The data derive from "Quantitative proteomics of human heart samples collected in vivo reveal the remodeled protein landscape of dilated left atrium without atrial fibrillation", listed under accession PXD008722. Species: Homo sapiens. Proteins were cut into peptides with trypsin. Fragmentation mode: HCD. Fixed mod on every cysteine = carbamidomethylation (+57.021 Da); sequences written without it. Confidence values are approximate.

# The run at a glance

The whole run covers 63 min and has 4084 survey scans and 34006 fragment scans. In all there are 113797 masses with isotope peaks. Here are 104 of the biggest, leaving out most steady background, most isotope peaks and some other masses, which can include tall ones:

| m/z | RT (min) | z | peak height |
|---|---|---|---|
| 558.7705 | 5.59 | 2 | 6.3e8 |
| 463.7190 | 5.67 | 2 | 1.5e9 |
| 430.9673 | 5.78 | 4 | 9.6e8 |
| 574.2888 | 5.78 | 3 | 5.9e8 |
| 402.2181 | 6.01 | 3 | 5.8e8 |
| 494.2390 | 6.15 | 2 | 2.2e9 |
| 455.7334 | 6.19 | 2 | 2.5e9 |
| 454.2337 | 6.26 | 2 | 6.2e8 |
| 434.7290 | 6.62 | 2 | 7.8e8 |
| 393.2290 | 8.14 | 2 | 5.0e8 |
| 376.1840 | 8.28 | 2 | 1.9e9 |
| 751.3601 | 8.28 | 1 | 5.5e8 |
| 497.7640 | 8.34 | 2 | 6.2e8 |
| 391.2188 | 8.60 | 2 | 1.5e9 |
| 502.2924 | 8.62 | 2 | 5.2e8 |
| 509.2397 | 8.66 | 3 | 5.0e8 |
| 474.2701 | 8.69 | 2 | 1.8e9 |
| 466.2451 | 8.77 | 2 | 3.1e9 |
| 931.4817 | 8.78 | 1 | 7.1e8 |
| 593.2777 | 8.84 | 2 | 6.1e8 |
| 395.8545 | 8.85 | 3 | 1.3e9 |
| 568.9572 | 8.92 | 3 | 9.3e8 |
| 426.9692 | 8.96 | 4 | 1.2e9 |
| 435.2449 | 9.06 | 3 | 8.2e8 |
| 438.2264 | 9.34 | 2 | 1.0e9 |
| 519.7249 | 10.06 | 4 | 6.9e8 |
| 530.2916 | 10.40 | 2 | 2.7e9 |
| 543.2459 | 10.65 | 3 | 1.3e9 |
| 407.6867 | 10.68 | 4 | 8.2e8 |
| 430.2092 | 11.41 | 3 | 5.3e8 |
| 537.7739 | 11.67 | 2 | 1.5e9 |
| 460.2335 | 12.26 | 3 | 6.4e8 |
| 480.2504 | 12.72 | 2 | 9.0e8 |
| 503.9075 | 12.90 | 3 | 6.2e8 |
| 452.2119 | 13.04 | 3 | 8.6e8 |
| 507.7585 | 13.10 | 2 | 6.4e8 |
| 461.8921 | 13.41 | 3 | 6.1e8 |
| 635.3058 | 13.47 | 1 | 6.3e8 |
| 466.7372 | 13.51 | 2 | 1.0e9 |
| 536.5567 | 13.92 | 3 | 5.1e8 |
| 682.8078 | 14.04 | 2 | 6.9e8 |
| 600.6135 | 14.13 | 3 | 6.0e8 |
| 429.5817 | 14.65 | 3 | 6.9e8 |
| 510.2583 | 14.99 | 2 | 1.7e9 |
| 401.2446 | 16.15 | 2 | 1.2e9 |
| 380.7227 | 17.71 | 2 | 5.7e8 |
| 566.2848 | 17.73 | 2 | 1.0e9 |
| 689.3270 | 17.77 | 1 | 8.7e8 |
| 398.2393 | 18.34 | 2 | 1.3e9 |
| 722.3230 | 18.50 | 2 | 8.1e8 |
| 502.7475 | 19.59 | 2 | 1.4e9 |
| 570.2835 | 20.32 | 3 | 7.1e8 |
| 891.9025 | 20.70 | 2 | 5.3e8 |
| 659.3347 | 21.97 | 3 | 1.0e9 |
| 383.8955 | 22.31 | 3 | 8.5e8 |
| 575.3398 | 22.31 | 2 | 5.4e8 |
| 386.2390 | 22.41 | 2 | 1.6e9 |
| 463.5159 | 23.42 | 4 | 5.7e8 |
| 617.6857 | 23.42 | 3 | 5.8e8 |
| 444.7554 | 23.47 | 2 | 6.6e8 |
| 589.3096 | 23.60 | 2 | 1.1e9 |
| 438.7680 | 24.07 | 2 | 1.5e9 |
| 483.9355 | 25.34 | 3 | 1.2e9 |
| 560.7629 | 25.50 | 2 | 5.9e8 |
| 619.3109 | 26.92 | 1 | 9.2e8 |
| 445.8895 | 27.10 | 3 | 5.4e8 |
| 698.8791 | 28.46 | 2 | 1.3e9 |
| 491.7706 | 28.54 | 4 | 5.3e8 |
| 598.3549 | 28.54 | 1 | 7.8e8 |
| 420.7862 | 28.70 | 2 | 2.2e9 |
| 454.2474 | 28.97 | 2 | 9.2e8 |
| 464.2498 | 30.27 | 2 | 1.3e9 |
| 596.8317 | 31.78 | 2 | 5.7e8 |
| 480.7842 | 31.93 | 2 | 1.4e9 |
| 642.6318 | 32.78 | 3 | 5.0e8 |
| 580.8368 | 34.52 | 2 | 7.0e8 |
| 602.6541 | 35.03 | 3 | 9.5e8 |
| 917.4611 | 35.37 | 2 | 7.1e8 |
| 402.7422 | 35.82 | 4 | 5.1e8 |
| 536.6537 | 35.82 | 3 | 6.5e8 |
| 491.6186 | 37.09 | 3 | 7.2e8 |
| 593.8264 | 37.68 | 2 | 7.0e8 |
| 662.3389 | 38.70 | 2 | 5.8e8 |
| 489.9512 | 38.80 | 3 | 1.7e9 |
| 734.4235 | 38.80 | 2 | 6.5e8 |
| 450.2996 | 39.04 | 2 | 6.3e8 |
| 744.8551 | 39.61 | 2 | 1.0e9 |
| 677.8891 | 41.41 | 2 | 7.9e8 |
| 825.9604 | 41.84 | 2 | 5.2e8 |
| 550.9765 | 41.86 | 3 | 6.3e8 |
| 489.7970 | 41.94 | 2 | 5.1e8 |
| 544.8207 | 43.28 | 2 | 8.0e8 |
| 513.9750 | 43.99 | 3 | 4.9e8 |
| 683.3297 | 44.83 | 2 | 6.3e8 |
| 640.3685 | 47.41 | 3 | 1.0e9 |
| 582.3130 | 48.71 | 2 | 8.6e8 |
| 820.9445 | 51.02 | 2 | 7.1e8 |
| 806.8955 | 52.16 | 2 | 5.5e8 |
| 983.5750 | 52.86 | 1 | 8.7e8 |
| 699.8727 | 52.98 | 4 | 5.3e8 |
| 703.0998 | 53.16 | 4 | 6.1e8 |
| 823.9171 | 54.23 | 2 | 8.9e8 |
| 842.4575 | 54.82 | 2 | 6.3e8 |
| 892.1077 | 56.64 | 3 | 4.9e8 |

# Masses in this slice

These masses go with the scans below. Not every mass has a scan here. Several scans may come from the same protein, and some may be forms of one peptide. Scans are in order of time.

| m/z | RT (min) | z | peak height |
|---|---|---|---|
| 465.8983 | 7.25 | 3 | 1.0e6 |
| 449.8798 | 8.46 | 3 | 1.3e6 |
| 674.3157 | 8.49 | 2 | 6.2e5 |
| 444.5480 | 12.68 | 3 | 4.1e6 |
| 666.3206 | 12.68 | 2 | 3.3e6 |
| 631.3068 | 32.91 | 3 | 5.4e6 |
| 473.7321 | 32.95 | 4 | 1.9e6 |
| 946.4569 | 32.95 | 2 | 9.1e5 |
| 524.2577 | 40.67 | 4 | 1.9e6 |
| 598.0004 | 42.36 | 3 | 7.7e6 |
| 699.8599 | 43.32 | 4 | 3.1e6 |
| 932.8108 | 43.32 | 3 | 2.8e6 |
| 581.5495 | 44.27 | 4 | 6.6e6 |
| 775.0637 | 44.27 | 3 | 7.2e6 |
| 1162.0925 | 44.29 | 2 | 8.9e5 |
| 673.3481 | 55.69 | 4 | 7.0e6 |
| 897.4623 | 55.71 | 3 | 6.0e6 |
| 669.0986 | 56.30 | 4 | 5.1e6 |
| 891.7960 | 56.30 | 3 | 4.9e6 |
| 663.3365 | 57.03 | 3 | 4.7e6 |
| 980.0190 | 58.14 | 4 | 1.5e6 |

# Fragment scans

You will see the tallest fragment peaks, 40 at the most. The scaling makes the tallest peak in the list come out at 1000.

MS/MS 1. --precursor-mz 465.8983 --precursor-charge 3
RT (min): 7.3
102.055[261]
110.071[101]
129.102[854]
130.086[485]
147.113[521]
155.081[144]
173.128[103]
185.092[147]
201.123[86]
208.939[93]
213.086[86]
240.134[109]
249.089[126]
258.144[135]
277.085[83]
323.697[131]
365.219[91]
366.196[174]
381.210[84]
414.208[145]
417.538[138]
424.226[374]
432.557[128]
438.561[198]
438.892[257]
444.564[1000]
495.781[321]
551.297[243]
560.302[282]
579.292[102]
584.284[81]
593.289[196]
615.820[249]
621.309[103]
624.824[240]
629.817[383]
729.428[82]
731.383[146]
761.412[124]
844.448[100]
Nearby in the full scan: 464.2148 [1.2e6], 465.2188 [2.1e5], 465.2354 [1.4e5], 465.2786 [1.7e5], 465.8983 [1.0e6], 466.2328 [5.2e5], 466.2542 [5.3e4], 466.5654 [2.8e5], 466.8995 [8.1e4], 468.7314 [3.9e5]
Interpretation: M(+15.99)EETKDRLTEK
Confidence: firm
Close rivals: none
Interpreted peaks: 102.055 imm. E; 129.102 y1-H2O; 130.086 y1-NH3; 147.113 y1; 213.086 b2-CH4SO; 249.089 a2; 258.144 y2-H2O; 277.085 b2; 323.697 y5++; 381.210 y6++; 444.564 prec-CH4SO+++; 495.781 y8++; 551.297 y9-H2O++; 560.302 y9++; 615.820 y10-H2O++; 624.824 y10++; 761.412 y6

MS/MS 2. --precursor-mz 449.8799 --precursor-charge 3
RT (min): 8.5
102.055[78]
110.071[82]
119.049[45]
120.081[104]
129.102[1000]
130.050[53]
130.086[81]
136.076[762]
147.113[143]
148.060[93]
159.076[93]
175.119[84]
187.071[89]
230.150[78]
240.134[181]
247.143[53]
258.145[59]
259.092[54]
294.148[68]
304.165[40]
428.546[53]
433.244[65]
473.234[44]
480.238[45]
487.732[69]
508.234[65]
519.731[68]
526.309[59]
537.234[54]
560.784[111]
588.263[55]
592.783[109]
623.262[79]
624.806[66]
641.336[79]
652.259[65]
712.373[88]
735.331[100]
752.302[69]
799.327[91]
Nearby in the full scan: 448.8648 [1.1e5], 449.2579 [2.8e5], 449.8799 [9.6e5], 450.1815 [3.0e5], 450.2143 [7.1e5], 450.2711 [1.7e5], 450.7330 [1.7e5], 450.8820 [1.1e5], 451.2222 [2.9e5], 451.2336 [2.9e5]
Interpretation: YKEKFDNEM(+15.99)K
Confidence: firm
Close rivals: none
Interpreted peaks: 102.055 imm. E; 120.081 imm. F; 129.102 y1-H2O; 130.086 y1-NH3; 136.076 imm. Y; 147.113 y1; 230.150 y2-CH4SO; 294.148 y2; 428.546 prec-CH4SO+++; 473.234 y4-CH4SO; 519.731 y8-H2O++; 537.234 y4; 560.784 y9-CH4SO++; 588.263 y5-CH4SO; 592.783 y9++; 652.259 y5; 735.331 y6-CH4SO; 799.327 y6

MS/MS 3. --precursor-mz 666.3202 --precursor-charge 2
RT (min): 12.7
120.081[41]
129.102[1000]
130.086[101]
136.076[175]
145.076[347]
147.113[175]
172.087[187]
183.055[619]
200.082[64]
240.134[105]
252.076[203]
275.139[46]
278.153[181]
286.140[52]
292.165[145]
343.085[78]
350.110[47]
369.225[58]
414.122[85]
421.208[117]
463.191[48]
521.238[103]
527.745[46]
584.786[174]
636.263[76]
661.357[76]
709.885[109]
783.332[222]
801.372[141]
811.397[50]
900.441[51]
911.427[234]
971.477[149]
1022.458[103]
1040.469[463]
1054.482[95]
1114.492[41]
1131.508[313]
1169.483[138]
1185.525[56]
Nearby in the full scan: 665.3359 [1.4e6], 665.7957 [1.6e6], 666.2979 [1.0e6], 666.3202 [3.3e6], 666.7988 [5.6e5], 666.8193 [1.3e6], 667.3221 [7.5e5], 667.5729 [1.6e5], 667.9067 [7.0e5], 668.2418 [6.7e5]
Against scan 2, this peptide measures about 15.99 Da lighter. Shared peaks include that scan's y1. Shifted by that mass, divided by the ion's charge: scan 2's y2 to 278.153, y4 to 521.238, y5 to 636.263, y6 to 783.332, y9++ to 584.786.
Interpretation: YKEKFDNEMK
Confidence: firm
Close rivals: none
Interpreted peaks: 120.081 imm. F; 129.102 y1-H2O; 130.086 y1-NH3; 136.076 imm. Y; 147.113 y1; 275.139 b2-NH3; 278.153 y2; 292.165 b2; 421.208 b3; 521.238 y4; 527.745 b8++; 584.786 y9++; 636.263 y5; 783.332 y6; 811.397 b6; 911.427 y7; 1022.458 y8-H2O; 1040.469 y8; 1054.482 b8; 1185.525 b9

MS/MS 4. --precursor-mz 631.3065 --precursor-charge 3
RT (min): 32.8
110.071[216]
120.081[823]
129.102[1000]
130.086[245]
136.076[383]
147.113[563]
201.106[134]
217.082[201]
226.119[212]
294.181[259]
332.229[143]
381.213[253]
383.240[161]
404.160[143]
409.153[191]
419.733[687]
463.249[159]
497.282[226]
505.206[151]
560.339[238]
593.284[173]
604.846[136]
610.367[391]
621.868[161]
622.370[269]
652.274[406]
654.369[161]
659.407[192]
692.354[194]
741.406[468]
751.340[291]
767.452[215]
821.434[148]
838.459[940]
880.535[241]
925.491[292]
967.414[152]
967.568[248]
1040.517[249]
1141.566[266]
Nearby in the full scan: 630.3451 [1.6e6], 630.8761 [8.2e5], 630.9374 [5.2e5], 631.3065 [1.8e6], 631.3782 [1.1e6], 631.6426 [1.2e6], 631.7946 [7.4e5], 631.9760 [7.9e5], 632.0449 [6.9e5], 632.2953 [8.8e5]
Interpretation: DKCTFVTDSPMLNHVK
Confidence: firm
Close rivals: none
Interpreted peaks: 110.071 imm. H; 120.081 imm. F; 129.102 y1-H2O; 130.086 y1-NH3; 147.113 y1; 217.082 int(TD); 226.119 b2-H2O; 383.240 y3; 404.160 b3; 409.153 int(CTF); 419.733 y7++; 463.249 y8++; 497.282 y4; 505.206 b4; 593.284 int(PMLNH); 610.367 y5; 652.274 b5; 692.354 int(PMLNHV); 741.406 y6; 751.340 b6; 821.434 y7-NH3; 838.459 y7; 925.491 y8; 967.414 b8; 1040.517 y9; 1141.566 y10

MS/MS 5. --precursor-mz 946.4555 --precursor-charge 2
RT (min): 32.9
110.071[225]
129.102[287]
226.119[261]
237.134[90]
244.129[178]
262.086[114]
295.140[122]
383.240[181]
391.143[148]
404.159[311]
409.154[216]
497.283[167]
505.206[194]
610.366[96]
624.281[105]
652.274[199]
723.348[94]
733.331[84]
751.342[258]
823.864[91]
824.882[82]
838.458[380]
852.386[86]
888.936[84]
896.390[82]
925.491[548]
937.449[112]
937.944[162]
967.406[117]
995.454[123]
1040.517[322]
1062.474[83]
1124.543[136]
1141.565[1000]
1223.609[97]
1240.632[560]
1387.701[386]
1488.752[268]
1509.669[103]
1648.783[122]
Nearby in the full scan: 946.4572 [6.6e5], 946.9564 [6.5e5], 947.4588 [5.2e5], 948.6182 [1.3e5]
Same neutral mass as scan 4, at another charge and at about the same time. The peaks in common include scan 4's b6, y3, y4, y5, y7, y8, y9 and y10.
Interpretation: DKCTFVTDSPMLNHVK
Confidence: firm
Close rivals: none
Interpreted peaks: 110.071 imm. H; 129.102 y1-H2O; 226.119 b2-H2O; 237.134 int(HV); 244.129 b2; 262.086 int(CT); 383.240 y3; 391.143 int(CTF-H2O); 404.159 b3; 409.154 int(CTF); 497.283 y4; 505.206 b4; 610.366 y5; 624.281 a5; 652.274 b5; 723.348 a6; 733.331 b6-H2O; 751.342 b6; 823.864 b14++; 838.458 y7; 852.386 b7; 888.936 y15++; 925.491 y8; 937.449 prec-H2O++; 937.944 prec-NH3++; 1040.517 y9; 1124.543 y10-NH3; 1141.565 y10; 1223.609 y11-NH3; 1240.632 y11; 1387.701 y12; 1488.752 y13; 1509.669 b13; 1648.783 y14

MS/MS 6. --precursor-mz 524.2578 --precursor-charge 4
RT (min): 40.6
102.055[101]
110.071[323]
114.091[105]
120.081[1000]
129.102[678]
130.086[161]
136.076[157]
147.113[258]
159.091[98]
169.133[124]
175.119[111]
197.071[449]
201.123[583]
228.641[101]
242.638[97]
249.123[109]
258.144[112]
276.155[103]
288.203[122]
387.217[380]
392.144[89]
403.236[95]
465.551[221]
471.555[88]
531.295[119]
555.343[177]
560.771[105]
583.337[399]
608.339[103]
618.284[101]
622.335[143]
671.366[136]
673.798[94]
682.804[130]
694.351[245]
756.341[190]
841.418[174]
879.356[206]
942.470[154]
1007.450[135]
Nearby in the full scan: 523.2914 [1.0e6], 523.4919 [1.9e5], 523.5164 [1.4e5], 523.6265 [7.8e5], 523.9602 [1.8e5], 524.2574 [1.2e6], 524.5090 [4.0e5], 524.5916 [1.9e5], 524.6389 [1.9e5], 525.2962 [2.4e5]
Interpretation: MRVPVFEDIKDETEEEK
Confidence: firm
Close rivals: none
Interpreted peaks: 102.055 imm. E; 120.081 imm. F; 129.102 y1-H2O; 130.086 y1-NH3; 147.113 y1; 242.638 b4++; 258.144 y2-H2O; 276.155 y2; 387.217 b3; 392.144 int(FED); 555.343 a5; 560.771 y9++; 583.337 b5; 618.284 y10++; 673.798 y11-H2O++; 682.804 y11++; 756.341 y12++; 879.356 y7; 1007.450 y8

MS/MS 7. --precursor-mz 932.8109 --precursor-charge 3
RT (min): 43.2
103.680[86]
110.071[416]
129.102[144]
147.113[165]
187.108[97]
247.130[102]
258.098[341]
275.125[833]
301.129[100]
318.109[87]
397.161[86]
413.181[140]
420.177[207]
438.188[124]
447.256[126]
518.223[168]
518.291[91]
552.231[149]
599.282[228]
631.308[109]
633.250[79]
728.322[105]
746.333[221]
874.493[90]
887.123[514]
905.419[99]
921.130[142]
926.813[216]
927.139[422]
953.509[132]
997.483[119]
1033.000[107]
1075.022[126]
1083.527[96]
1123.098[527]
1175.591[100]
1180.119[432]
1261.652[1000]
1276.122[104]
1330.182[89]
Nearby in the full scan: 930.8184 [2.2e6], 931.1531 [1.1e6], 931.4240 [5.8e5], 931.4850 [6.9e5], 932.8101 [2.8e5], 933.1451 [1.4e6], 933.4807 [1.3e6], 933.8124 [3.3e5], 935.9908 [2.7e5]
Interpretation: HHYNPLESASFRQNQLAATLASNVK
Confidence: firm
Close rivals: none
Interpreted peaks: 110.071 imm. H; 129.102 y1-H2O; 147.113 y1; 247.130 a2; 275.125 b2; 301.129 int(HY); 420.177 b3-H2O; 438.188 b3; 447.256 y4; 518.291 y5; 552.231 b4; 874.493 y9; 887.123 y24+++; 905.419 b15++; 926.813 prec-H2O+++; 927.139 prec-NH3+++; 953.509 y18++; 997.483 b17++; 1033.000 b18++; 1075.022 b19-NH3++; 1083.527 b19++; 1123.098 y21++; 1175.591 b21++; 1180.119 y22++; 1261.652 y23++; 1276.122 b23++; 1330.182 y24++

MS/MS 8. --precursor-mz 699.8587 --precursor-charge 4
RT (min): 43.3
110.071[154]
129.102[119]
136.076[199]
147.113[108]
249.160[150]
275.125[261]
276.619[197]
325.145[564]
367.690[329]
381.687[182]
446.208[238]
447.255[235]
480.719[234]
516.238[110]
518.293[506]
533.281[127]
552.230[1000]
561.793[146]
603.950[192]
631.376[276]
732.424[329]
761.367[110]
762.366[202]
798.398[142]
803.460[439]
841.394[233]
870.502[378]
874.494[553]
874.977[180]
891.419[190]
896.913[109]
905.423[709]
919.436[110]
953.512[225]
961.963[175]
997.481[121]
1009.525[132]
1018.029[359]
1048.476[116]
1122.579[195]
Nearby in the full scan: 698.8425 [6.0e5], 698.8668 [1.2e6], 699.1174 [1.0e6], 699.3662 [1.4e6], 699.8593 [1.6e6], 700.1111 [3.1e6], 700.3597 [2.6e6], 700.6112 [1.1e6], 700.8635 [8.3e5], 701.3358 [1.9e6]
The same neutral mass as scan 7, at another charge and at about the same time. Recurring here: that scan's b4, b15++, b17++, y1, y4, y5, y9 and y18++.
Interpretation: HHYNPLESASFRQNQLAATLASNVK
Confidence: firm
Close rivals: none
Interpreted peaks: 110.071 imm. H; 129.102 y1-H2O; 136.076 imm. Y; 147.113 y1; 275.125 b2; 276.619 b4++; 325.145 b5++; 381.687 b6++; 446.208 b7++; 447.255 y4; 480.719 b8-H2O++; 516.238 b9-H2O++; 518.293 y5; 552.230 b4; 603.950 b15+++; 631.376 y6; 732.424 y7; 762.366 b6; 803.460 y8; 841.394 b14++; 874.494 y9; 896.913 b15-NH3++; 905.423 b15++; 953.512 y18++; 961.963 b16++; 997.481 b17++; 1009.525 y19-NH3++; 1018.029 y19++

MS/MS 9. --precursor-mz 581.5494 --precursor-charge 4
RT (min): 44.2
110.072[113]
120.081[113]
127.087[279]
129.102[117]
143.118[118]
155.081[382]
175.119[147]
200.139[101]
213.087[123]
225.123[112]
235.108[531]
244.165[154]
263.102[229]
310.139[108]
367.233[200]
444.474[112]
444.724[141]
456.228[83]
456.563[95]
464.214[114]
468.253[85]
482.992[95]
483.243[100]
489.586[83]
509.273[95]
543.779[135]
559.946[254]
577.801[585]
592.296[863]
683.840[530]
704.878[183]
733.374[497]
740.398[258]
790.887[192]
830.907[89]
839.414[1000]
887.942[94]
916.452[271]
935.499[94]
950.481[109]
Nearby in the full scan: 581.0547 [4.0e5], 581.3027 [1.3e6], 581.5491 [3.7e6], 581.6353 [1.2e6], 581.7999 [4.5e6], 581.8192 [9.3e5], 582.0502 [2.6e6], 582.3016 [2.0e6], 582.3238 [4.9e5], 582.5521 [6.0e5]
Interpretation: (-17.03)-QLGLPGPPDVPDHAAYHPFRR
Confidence: firm
Close rivals: none
Interpreted peaks: 110.072 imm. H; 120.081 imm. F; 127.087 int(PG-CO); 155.081 int(PG); 175.119 y1; 213.087 int(PD); 225.123 b2; 235.108 int(AY); 310.139 int(PPD); 456.228 y11+++; 456.563 y11+++ iso1; 464.214 int(PGPPD); 509.273 y8++; 559.946 y14+++; 577.801 y9++; 592.296 y15+++; 683.840 y11++; 733.374 y12++; 790.887 y13++; 830.907 y14-NH3++; 839.414 y14++; 887.942 y15++; 916.452 y16++

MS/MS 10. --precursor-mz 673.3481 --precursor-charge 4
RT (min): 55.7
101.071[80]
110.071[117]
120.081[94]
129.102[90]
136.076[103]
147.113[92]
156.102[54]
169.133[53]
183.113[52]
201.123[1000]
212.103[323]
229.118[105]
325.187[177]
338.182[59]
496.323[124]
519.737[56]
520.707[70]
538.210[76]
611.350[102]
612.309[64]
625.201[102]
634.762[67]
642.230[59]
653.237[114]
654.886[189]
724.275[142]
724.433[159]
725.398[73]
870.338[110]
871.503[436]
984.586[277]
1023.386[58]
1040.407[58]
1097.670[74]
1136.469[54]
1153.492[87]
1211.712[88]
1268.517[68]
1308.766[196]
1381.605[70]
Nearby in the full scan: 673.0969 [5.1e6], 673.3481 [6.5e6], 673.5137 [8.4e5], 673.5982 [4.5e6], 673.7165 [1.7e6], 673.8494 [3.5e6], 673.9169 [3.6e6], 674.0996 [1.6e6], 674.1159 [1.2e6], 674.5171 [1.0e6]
Interpretation: DIQNM(+15.99)HDPVSDLPNLLFLDHVLK via the M+1 peak
Confidence: good
Close rivals: none
Interpreted peaks: 101.071 imm. Q; 110.071 imm. H; 120.081 imm. F; 129.102 y1-H2O; 147.113 y1; 201.123 a2; 212.103 int(PN); 229.118 b2; 325.187 int(LPN); 496.323 y4; 611.350 y5; 634.762 b11++; 654.886 y11++; 724.433 y6; 870.338 b7; 871.503 y7; 984.586 y8; 1097.670 y9; 1136.469 b10-NH3; 1153.492 b10; 1211.712 y10; 1268.517 b11; 1308.766 y11; 1381.605 b12

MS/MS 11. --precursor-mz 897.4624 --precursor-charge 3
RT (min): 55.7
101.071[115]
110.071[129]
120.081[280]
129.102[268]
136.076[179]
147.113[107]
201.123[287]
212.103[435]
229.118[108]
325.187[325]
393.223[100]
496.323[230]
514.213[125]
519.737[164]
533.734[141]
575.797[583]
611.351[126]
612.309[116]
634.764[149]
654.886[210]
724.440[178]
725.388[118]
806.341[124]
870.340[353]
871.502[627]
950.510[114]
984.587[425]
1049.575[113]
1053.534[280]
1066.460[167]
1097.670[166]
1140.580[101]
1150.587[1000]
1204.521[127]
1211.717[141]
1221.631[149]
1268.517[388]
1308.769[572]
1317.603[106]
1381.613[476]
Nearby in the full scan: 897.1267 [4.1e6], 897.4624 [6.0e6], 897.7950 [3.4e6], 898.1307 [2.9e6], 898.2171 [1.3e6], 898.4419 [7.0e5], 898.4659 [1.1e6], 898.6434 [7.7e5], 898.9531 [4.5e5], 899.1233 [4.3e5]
Interpretation: DIQNM(+15.99)HDPVSDLPNLLFLDHVLK via the M+1 peak
Confidence: firm
Close rivals: none
Interpreted peaks: 101.071 imm. Q; 110.071 imm. H; 120.081 imm. F; 129.102 y1-H2O; 147.113 y1; 201.123 a2; 212.103 int(PN); 229.118 b2; 325.187 int(LPN); 496.323 y4; 533.734 b9++; 611.351 y5; 634.764 b11++; 654.886 y11++; 724.440 y6; 806.341 b7-CH4SO; 870.340 b7; 871.502 y7; 984.587 y8; 1066.460 b9; 1097.670 y9; 1204.521 b11-CH4SO; 1211.717 y10; 1268.517 b11; 1308.769 y11; 1317.603 b12-CH4SO; 1381.613 b12

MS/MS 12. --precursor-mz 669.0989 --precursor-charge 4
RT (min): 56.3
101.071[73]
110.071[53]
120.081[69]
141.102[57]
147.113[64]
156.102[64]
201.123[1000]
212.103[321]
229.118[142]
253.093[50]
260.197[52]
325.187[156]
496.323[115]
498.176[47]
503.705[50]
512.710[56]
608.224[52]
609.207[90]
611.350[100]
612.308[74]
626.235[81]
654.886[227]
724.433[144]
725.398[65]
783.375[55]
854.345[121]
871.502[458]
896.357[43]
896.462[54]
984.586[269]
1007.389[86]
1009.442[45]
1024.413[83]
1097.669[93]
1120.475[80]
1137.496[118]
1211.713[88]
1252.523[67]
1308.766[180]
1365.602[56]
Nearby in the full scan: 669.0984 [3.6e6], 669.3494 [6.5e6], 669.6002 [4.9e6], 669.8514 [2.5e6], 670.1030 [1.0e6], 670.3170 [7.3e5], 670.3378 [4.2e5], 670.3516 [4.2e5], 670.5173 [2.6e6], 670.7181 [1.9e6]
Interpretation: DIQNMHDPVSDLPNLLFLDHVLK
Confidence: firm
Close rivals: none
Interpreted peaks: 101.071 imm. Q; 110.071 imm. H; 120.081 imm. F; 147.113 y1; 201.123 a2; 212.103 int(PN); 229.118 b2; 253.093 int(HD); 260.197 y2; 325.187 int(LPN); 496.323 y4; 498.176 int(NMHD); 611.350 y5; 654.886 y11++; 724.433 y6; 854.345 b7; 871.502 y7; 984.586 y8; 1097.669 y9; 1120.475 b10-NH3; 1137.496 b10; 1211.713 y10; 1252.523 b11; 1308.766 y11; 1365.602 b12

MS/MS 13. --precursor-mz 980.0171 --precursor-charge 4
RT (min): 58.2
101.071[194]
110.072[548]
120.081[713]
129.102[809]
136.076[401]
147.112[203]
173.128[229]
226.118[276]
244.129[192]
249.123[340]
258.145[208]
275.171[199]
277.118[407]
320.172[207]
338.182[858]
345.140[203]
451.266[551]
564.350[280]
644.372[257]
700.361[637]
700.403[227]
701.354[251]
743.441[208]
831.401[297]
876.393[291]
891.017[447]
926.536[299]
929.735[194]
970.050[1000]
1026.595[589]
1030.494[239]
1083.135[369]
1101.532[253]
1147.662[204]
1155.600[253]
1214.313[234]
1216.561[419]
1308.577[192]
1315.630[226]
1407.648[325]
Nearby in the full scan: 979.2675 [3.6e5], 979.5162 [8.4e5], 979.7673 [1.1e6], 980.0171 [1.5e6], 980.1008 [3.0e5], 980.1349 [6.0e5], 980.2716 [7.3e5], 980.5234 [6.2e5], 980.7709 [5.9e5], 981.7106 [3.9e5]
Interpretation: FEFTPGRDTAEGVSQELISAGLVDGRDLVIVAANLQK via the M+1 peak
Confidence: good
Close rivals: none
Interpreted peaks: 101.071 imm. Q; 120.081 imm. F; 129.102 y1-H2O; 147.112 y1; 226.118 int(GVS-H2O); 244.129 int(GVS); 249.123 a2; 258.145 y2-NH3; 275.171 y2; 277.118 b2; 345.140 int(SQE); 644.372 y6; 743.441 y7; 876.393 b16++; 891.017 y17++; 926.536 y18++; 970.050 y19++; 1026.595 y20++; 1083.135 y21++; 1147.662 y22++; 1308.577 b12; 1407.648 b13

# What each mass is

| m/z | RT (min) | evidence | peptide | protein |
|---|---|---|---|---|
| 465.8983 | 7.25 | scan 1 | M(+15.99)EETKDRLTEK | FAM210A |
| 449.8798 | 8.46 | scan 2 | YKEKFDNEM(+15.99)K | NEBL |
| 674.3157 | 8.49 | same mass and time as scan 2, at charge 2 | YKEKFDNEM(+15.99)K | NEBL |
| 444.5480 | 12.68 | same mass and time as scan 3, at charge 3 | YKEKFDNEMK | NEBL |
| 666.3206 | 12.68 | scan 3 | YKEKFDNEMK | NEBL |
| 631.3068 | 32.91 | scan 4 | DKCTFVTDSPMLNHVK | NEBL |
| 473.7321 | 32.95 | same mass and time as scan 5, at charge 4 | DKCTFVTDSPMLNHVK | NEBL |
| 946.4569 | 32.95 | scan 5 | DKCTFVTDSPMLNHVK | NEBL |
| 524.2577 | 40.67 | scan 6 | MRVPVFEDIKDETEEEK | NEBL |
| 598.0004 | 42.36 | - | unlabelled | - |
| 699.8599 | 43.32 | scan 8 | HHYNPLESASFRQNQLAATLASNVK | NEBL |
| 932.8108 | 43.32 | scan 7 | HHYNPLESASFRQNQLAATLASNVK | NEBL |
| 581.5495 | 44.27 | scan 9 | (-17.03)-QLGLPGPPDVPDHAAYHPFRR | ITIH4 |
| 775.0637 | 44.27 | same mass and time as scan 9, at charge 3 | (-17.03)-QLGLPGPPDVPDHAAYHPFRR | ITIH4 |
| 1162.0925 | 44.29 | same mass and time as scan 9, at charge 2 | (-17.03)-QLGLPGPPDVPDHAAYHPFRR | ITIH4 |
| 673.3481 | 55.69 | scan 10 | DIQNM(+15.99)HDPVSDLPNLLFLDHVLK via the M+1 peak | NEBL |
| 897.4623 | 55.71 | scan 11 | DIQNM(+15.99)HDPVSDLPNLLFLDHVLK via the M+1 peak | NEBL |
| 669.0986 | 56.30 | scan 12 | DIQNMHDPVSDLPNLLFLDHVLK | NEBL |
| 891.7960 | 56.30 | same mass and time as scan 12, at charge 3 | DIQNMHDPVSDLPNLLFLDHVLK | NEBL |
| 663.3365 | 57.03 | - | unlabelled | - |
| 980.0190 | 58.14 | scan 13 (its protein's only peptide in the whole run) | FEFTPGRDTAEGVSQELISAGLVDGRDLVIVAANLQK via the M+1 peak | OXSR1 (rests on one peptide) |

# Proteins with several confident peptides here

- Scans 2, 3, 4, 5, 6, 7, 8, 10, 11 and 12: 5 peptides of Nebulette (NEBL, O76041). These scans cover residues 1-17, 63-78, 231-240, 244-268 and 272-294 of its 1014 residues.